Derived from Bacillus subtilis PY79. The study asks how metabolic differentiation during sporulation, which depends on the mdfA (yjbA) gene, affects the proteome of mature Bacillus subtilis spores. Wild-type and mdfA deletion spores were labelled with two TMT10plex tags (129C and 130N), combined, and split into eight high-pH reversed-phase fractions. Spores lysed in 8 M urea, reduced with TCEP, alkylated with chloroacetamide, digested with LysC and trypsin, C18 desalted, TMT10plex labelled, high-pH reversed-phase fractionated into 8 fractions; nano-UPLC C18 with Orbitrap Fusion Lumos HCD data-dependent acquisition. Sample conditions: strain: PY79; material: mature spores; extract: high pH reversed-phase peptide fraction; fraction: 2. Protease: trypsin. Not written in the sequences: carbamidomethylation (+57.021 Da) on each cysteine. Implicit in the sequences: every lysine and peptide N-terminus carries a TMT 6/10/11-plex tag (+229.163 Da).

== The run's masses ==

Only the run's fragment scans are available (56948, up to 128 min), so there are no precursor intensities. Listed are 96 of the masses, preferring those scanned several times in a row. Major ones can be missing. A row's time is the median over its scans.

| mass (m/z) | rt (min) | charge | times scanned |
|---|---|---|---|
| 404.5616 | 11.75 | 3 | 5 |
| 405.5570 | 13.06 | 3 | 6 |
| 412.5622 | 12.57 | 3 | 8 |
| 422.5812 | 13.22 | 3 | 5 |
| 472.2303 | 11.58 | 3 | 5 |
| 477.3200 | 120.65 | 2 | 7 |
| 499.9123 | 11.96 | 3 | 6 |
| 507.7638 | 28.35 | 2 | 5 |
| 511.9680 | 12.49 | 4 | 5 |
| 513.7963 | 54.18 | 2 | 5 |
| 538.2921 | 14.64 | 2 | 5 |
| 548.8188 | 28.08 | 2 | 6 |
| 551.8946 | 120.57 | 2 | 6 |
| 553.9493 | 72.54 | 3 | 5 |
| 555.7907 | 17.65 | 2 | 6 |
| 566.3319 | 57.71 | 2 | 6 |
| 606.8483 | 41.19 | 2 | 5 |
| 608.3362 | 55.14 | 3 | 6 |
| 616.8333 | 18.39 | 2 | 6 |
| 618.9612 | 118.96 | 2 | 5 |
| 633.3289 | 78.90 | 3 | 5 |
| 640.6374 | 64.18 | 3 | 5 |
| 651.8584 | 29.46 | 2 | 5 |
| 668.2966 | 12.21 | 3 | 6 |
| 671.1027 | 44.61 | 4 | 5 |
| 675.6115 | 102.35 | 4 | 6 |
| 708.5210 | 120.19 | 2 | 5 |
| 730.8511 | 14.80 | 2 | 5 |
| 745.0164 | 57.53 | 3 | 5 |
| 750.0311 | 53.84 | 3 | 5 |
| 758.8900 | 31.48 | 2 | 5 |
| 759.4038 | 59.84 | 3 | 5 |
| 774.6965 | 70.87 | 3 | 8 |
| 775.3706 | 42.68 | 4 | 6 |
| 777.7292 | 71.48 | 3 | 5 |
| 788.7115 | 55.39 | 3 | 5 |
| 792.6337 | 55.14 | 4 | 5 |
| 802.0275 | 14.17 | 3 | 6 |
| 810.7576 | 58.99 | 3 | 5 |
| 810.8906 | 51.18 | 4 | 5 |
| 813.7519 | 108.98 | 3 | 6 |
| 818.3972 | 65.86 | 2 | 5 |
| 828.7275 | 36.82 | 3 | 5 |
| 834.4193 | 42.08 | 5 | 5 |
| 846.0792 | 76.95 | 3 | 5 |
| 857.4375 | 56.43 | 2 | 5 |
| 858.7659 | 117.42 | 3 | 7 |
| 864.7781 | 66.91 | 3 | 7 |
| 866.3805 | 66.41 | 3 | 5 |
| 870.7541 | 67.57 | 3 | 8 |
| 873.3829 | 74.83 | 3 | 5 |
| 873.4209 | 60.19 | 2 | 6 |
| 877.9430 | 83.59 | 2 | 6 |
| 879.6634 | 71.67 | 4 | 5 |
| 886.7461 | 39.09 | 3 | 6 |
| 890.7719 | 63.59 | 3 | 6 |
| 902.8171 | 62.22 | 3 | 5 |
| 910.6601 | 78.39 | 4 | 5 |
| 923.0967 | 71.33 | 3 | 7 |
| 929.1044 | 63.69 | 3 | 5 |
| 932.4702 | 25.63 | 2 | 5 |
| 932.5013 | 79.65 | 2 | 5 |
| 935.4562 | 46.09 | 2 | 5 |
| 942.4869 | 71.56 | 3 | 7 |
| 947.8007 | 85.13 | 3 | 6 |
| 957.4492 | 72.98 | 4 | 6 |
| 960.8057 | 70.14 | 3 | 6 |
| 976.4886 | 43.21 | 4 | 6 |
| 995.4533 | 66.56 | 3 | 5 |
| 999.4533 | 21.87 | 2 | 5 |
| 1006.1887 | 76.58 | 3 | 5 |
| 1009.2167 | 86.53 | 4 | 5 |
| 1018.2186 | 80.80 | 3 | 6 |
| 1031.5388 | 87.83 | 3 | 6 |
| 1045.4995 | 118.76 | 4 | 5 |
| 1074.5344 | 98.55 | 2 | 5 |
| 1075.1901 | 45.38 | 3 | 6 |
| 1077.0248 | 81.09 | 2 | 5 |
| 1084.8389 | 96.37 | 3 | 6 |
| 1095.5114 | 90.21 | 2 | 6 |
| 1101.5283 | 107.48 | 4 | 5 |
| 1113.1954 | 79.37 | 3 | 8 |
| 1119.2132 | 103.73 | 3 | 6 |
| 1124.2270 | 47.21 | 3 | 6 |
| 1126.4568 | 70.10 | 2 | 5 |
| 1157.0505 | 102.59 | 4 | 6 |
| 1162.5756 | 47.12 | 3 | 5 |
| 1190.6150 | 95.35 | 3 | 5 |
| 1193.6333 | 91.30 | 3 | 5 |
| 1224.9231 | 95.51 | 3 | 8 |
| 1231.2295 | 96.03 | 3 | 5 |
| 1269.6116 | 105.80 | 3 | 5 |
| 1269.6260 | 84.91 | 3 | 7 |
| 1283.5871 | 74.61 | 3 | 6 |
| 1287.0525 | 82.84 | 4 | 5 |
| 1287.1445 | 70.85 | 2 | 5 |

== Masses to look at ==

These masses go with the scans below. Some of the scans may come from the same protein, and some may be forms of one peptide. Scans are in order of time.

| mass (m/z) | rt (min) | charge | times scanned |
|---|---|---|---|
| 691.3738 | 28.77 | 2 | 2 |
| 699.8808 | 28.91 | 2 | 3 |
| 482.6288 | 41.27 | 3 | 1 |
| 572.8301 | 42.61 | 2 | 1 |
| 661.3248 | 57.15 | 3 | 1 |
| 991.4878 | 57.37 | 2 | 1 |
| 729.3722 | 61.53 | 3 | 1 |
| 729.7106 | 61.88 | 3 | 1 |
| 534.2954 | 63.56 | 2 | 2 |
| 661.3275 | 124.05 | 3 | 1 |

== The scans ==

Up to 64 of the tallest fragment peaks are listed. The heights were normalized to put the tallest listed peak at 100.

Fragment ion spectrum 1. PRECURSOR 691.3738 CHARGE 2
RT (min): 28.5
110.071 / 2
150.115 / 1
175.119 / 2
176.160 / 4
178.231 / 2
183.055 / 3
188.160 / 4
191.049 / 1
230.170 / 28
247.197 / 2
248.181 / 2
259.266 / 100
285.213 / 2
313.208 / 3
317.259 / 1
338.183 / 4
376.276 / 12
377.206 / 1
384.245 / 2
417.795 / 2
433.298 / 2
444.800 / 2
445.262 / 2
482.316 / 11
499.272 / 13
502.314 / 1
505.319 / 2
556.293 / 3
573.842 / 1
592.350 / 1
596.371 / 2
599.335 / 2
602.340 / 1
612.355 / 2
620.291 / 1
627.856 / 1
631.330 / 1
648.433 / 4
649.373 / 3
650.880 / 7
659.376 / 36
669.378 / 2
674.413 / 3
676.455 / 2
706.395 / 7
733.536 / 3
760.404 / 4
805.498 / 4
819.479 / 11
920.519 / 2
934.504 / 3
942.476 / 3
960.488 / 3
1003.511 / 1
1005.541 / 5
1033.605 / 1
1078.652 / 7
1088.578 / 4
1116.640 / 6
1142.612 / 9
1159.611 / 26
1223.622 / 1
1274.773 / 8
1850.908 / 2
Fragment assignments:
mz,ion
230.170,intact tag
376.276,y1
377.206,b1
384.245,b2-64
499.272,b3-64
505.319,y2
592.350,y3
612.355,b4-64
649.373,y4
659.376,p-64(2+)
669.378,b5-64
706.395,y5
819.479,y6
934.504,y7
942.476,b8-64
1005.541,y8
Leading candidate: M[Oxidation]ADLGGSEK
Reliability: 0.90
Alternatives: none found

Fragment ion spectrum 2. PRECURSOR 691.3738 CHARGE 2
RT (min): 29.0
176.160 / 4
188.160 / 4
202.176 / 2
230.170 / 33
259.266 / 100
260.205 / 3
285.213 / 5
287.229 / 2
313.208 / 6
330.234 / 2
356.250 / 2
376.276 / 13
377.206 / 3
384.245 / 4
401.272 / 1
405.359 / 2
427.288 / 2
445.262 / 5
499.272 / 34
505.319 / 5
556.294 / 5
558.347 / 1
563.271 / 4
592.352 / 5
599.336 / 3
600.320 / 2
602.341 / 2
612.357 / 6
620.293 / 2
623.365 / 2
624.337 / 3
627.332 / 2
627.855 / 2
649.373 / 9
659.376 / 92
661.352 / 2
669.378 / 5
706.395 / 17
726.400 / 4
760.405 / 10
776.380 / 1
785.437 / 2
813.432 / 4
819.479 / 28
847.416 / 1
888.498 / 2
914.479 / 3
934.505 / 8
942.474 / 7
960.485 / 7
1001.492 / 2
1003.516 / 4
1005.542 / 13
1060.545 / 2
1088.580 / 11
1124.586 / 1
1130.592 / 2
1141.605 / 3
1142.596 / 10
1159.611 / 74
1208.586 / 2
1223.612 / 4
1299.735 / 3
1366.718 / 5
Same precursor as scan 1. Shared peaks include that scan's y1, y2, y3, y4, y5, y6, y7 and y8.
Fragment assignments:
mz,ion
230.170,intact tag
376.276,y1
377.206,b1
384.245,b2-64
499.272,b3-64
505.319,y2
563.271,b3
592.352,y3
612.357,b4-64
649.373,y4
659.376,p-64(2+)
669.378,b5-64
706.395,y5
726.400,b6-64
813.432,b7-64
819.479,y6
934.505,y7
942.474,b8-64
1005.542,y8
Leading candidate: M[Oxidation]ADLGGSEK
Reliability: 0.99
Alternatives: none found

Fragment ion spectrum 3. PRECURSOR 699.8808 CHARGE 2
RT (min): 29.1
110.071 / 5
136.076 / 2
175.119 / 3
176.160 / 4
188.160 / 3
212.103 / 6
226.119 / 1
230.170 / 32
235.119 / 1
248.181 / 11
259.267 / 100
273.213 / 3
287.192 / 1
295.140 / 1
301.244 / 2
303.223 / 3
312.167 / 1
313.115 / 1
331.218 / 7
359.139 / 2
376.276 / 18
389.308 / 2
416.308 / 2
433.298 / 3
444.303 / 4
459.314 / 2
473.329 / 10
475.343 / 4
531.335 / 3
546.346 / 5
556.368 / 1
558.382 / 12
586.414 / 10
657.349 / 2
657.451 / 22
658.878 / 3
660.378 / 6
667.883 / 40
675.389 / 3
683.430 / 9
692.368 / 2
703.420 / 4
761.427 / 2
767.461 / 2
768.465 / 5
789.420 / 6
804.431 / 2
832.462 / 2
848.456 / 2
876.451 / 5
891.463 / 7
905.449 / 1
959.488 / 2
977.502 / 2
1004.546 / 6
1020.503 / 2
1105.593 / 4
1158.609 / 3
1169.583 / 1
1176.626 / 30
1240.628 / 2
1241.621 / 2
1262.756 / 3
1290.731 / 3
Fragment assignments:
mz,ion
230.170,intact tag
303.223,a1
331.218,b1
376.276,y1
416.308,a2
444.303,b2
459.314,y2-64
531.335,b3
546.346,y3-64
660.378,b4
667.883,p-64(2+)
675.389,y4-64
761.427,a5
789.420,b5
804.431,y5-64
848.456,a6
876.451,b6
891.463,y6-64
959.488,b7-64
1004.546,y7-64
Leading candidate: TLSEESM[Oxidation]K
Reliability: 0.90
Alternatives: none found

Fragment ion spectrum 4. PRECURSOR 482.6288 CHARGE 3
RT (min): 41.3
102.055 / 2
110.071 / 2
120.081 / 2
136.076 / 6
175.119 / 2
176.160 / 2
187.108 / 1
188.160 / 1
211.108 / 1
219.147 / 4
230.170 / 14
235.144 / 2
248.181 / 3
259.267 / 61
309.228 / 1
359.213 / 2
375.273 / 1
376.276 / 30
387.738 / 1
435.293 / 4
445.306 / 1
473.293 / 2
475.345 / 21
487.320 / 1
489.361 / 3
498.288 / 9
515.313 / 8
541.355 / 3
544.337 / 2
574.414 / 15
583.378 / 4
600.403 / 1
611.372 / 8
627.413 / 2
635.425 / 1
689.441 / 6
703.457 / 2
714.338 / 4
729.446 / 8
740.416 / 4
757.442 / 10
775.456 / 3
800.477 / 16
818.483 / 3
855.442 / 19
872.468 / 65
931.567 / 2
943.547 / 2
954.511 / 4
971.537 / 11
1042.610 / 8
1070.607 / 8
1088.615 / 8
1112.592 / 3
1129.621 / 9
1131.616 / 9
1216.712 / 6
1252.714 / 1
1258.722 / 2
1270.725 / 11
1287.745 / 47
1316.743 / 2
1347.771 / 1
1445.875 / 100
Fragment assignments:
mz,ion
102.055,E immonium
230.170,intact tag
359.213,b1
376.276,y1
475.345,y2
487.320,a2
498.288,b2-17
515.313,b2
544.337,y7(2+)
574.414,y3
600.403,a3
611.372,b3-17
689.441,y4
729.446,a4
740.416,b4-17
757.442,b4
800.477,y5-18
818.483,y5
855.442,b5-17
872.468,b5
931.567,y6
943.547,a6
954.511,b6-17
971.537,b6
1042.610,a7
1070.607,b7
1445.875,p
Leading candidate: ERIEDVVK
Reliability: 0.99
Alternatives: none found

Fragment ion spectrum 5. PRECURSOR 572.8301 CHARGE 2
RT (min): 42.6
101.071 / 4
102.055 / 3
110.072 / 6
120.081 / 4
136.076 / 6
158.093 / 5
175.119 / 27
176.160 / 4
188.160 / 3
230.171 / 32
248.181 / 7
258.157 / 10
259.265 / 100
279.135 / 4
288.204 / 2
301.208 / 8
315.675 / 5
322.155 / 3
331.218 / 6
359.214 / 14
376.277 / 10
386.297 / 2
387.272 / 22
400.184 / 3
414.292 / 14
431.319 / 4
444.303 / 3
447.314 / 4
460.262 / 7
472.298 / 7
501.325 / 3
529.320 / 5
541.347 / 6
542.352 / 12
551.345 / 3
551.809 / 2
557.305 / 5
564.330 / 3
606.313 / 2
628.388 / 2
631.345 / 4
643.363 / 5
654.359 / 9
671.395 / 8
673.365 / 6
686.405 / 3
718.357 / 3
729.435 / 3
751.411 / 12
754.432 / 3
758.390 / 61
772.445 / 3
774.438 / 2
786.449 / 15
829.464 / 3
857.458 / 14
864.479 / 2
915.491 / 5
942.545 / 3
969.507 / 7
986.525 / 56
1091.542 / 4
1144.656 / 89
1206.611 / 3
Fragment assignments:
mz,ion
102.055,E immonium
158.093,y1-17
175.119,y1
230.171,intact tag
288.204,y2
331.218,a1
359.214,b1
387.272,y3
400.184,int(IGND)
444.303,a2
472.298,b2
501.325,a3
529.320,b3
643.363,b4
673.365,y6
758.390,b5
786.449,y7
829.464,a6
857.458,b6
1144.656,p
Leading candidate: EIGNDVLR
Reliability: 0.99
Alternatives: none found

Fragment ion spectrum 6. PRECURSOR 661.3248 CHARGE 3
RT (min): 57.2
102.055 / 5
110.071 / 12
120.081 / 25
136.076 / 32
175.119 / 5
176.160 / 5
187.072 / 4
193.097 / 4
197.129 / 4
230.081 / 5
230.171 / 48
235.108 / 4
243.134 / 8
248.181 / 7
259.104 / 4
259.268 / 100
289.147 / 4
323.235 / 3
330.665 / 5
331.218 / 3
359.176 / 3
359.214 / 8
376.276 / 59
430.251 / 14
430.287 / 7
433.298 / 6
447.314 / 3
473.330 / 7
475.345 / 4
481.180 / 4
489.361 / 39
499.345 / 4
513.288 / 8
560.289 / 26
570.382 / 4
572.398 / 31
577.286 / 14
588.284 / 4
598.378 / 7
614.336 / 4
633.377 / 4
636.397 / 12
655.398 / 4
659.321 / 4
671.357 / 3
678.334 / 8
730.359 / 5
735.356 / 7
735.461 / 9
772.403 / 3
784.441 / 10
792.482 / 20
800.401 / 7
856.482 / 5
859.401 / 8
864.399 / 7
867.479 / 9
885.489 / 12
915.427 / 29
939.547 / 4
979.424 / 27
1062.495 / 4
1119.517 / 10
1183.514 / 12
Fragment assignments:
mz,ion
102.055,E immonium
120.081,F immonium
136.076,Y immonium
230.171,intact tag
331.218,a1
359.214,b1
376.276,y1
430.251,b2
489.361,y2
513.288,b3-64
572.398,y3-64
577.286,b3
614.336,b4-64
636.397,y3
671.357,b5-64
678.334,b4
735.356,b5
735.461,y4-64
792.482,y5-64
800.401,b6-64
856.482,y5
864.399,b6
915.427,b7-64
939.547,y6-64
979.424,b7
1062.495,b8-64
1119.517,b9-64
1183.514,b9
Leading candidate: EAM[Oxidation]TGEDFGYM[Oxidation]LK
Reliability: 0.99
Alternatives: none found

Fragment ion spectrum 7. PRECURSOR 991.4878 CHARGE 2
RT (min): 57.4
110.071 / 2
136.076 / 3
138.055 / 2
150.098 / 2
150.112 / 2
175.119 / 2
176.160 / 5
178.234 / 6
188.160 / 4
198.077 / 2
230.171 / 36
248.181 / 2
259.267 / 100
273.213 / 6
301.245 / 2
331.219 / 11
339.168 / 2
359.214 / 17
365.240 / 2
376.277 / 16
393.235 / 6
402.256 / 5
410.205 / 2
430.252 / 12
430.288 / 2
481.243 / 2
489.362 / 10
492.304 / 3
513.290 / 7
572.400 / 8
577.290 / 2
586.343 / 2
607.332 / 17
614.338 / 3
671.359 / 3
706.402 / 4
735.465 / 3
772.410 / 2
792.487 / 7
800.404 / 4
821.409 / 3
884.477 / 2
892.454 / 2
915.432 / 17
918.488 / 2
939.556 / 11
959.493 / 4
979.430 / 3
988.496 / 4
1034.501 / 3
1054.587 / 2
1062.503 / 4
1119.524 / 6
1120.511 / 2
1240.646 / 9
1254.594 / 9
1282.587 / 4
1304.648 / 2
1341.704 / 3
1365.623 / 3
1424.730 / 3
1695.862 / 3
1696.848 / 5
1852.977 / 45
The same neutral mass as scan 6, at another charge and at about the same time. Recurring here: that scan's b1, b2, b3, b7, y1 and y2.
Fragment assignments:
mz,ion
136.076,Y immonium
230.171,intact tag
331.219,a1
359.214,b1
376.277,y1
402.256,a2
430.252,b2
489.362,y2
513.290,b3-64
572.400,y3-64
577.290,b3
614.338,b4-64
671.359,b5-64
735.465,y4-64
792.487,y5-64
800.404,b6-64
915.432,b7-64
939.556,y6-64
959.493,p-64(2+)
979.430,b7
1054.587,y7-64
1062.503,b8-64
1119.524,b9-64
1240.646,y9-64
1282.587,b10-64
1304.648,y9
1341.704,y10-64
Leading candidate: EAM[Oxidation]TGEDFGYM[Oxidation]LK
Reliability: 0.99
Alternatives: none found

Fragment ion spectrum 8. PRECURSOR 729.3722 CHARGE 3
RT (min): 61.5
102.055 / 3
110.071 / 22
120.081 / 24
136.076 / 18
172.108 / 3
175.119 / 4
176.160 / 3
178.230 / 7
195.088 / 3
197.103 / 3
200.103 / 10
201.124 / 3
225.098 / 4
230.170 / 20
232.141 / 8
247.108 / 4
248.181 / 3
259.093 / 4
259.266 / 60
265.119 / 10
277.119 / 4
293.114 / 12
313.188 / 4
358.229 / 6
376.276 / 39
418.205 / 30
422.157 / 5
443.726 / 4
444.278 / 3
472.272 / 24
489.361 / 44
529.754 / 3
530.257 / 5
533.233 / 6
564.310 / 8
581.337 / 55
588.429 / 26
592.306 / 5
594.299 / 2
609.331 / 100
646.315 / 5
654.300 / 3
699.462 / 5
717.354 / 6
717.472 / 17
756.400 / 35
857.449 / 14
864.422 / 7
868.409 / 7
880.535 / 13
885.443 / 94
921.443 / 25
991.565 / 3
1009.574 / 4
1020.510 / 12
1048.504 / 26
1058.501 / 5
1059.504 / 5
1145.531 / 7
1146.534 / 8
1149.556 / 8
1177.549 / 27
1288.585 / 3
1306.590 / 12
Fragment assignments:
mz,ion
102.055,E immonium
110.071,H immonium
120.081,F immonium
136.076,Y immonium
230.170,intact tag
259.093,int(EE)
265.119,int(EY-28)
277.119,int(FE)
293.114,int(EY)
358.229,b1
376.276,y1
422.157,int(EYE)
444.278,a2
472.272,b2
489.361,y2
581.337,a3
588.429,y3
592.306,b3-17
609.331,b3
699.462,y4-18
717.472,y4
756.400,b4
857.449,a5
868.409,b5-17
880.535,y5
885.443,b5
991.565,y6-18
1009.574,y6
1020.510,a6
1048.504,b6
1149.556,a7
1177.549,b7
1288.585,b8-18
1306.590,b8
Leading candidate: QNHFEYEEYEVLK
Reliability: 0.90
Alternatives: none found

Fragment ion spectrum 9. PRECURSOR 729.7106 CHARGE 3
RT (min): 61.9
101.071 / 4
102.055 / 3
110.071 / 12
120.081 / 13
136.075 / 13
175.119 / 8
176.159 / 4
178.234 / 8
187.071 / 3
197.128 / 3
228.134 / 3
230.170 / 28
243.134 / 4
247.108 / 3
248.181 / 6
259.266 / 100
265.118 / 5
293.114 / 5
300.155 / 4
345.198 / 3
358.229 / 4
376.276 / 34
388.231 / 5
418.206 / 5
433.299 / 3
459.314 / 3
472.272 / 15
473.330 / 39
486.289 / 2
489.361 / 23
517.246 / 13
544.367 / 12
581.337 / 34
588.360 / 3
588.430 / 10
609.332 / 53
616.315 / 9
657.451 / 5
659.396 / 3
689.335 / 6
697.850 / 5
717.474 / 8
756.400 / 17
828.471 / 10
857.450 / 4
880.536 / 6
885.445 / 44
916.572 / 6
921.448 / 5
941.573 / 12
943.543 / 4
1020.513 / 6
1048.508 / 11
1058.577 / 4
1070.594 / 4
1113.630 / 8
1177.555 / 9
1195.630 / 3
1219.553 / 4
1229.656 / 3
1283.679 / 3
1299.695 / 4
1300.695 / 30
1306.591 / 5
Fragment assignments:
mz,ion
101.071,Q immonium
102.055,E immonium
110.071,H immonium
120.081,F immonium
136.075,Y immonium
230.170,intact tag
265.118,int(EY-28)
293.114,int(EY)
358.229,b1
376.276,y1
472.272,b2
489.361,y2
581.337,a3
588.430,y3
609.332,b3
717.474,y4
756.400,b4
857.450,a5
880.536,y5
885.445,b5
1020.513,a6
1048.508,b6
1177.555,b7
1283.679,y8-18
1306.591,b8
Leading candidate: QNHFEYEEYEVLK selected as M+1
Reliability: 0.99
Alternatives: none found

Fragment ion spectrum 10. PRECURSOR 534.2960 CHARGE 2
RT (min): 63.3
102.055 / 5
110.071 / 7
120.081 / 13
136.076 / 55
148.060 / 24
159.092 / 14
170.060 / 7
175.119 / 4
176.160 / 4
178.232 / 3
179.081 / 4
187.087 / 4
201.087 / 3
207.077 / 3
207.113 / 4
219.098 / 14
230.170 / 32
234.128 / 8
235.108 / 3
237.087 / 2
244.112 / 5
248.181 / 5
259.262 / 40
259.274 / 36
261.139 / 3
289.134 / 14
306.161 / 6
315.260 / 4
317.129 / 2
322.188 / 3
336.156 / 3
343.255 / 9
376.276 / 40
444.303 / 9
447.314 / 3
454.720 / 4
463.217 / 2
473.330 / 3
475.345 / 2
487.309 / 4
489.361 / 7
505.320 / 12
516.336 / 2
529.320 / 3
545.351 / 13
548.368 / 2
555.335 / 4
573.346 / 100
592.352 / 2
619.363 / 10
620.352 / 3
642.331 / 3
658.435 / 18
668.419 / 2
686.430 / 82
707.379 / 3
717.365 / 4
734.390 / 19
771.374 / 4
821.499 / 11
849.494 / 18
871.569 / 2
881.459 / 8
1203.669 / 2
Fragment assignments:
mz,ion
102.055,E immonium
136.076,Y immonium
148.060,y1
201.087,y2-18
207.113,int(YA-28)
219.098,y2
230.170,intact tag
235.108,int(YA)
315.260,a1
343.255,b1
444.303,b2
545.351,a3
555.335,b3-18
573.346,b3
658.435,a4
668.419,b4-18
686.430,b4
821.499,a5
849.494,b5
Leading candidate: LTELYAE
Reliability: 0.99
Alternatives: none found

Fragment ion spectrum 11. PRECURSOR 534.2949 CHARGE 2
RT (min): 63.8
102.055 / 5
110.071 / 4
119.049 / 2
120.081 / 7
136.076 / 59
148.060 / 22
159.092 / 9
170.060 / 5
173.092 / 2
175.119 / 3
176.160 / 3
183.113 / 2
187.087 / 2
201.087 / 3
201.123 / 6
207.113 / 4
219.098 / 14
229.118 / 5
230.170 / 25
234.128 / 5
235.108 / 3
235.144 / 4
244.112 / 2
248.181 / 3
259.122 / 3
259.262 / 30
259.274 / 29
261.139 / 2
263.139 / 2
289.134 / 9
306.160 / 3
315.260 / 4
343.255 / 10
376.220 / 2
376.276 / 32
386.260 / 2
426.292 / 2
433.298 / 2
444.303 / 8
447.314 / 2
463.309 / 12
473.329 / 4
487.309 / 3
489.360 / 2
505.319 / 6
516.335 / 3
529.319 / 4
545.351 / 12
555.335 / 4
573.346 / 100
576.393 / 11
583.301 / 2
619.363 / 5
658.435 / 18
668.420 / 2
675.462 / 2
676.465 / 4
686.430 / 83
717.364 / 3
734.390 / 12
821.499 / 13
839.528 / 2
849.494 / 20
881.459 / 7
The same precursor as scan 10. The peaks in common include that scan's b1, b2, b3, b4, b5, y1 and y2.
Fragment assignments:
mz,ion
102.055,E immonium
136.076,Y immonium
148.060,y1
201.087,y2-18
207.113,int(YA-28)
219.098,y2
230.170,intact tag
235.108,int(YA)
315.260,a1
343.255,b1
426.292,b2-18
444.303,b2
545.351,a3
555.335,b3-18
573.346,b3
658.435,a4
668.420,b4-18
686.430,b4
821.499,a5
849.494,b5
Leading candidate: LTELYAE
Reliability: 0.99
Alternatives: none found

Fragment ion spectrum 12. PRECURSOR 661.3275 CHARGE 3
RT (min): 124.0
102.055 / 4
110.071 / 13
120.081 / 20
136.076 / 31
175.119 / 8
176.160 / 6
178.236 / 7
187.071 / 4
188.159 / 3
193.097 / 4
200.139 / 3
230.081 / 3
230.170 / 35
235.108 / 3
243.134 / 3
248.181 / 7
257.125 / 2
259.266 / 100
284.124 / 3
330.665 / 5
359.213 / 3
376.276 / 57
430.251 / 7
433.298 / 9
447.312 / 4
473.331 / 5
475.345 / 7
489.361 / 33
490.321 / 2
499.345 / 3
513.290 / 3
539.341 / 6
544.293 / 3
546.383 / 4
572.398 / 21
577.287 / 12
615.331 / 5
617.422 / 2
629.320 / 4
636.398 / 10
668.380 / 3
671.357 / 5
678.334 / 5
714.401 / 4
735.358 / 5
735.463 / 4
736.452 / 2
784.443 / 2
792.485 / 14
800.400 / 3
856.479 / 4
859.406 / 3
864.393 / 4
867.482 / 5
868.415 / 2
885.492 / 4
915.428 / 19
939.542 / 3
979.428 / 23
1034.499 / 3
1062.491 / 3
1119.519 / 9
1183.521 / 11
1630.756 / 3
Same neutral mass as scan 7, at another charge, but 67 min later. Recurring here: scan 7's b1, b2, b3, b7, y1 and y2.
Fragment assignments:
mz,ion
102.055,E immonium
120.081,F immonium
136.076,Y immonium
230.170,intact tag
359.213,b1
376.276,y1
430.251,b2
489.361,y2
513.290,b3-64
572.398,y3-64
577.287,b3
636.398,y3
671.357,b5-64
678.334,b4
735.358,b5
735.463,y4-64
792.485,y5-64
800.400,b6-64
856.479,y5
864.393,b6
915.428,b7-64
979.428,b7
1062.491,b8-64
1119.519,b9-64
1183.521,b9
Leading candidate: EAM[Oxidation]TGEDFGYM[Oxidation]LK
Reliability: 0.99
Alternatives: none found

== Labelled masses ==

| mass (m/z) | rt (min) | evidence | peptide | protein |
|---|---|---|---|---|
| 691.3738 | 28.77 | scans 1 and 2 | M[Oxidation]ADLGGSEK | ykpA |
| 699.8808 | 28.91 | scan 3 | TLSEESM[Oxidation]K | ykuR |
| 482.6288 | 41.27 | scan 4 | ERIEDVVK | ykuR |
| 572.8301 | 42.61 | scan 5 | EIGNDVLR | ykpA |
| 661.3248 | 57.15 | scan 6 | EAM[Oxidation]TGEDFGYM[Oxidation]LK | ykuR |
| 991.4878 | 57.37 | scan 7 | EAM[Oxidation]TGEDFGYM[Oxidation]LK | ykuR |
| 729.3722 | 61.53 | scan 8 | QNHFEYEEYEVLK | ykpA |
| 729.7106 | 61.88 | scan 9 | QNHFEYEEYEVLK selected as M+1 | ykpA |
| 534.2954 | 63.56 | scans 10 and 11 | LTELYAE | ykpA |
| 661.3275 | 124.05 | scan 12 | EAM[Oxidation]TGEDFGYM[Oxidation]LK | ykuR |

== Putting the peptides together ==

- Scans 1, 2, 5, 8, 9, 10 and 11: 4 peptides of Uncharacterized ABC transporter ATP-binding protein YkpA (ykpA, O31716). These scans cover residues 71-83, 153-161, 314-321 and 534-540 of its 540 residues.
- Scans 3, 4, 6, 7 and 12: 3 peptides of N-acetyldiaminopimelate deacetylase (ykuR, O34916). These scans cover residues 251-258, 262-269 and 317-329 of its 374 residues.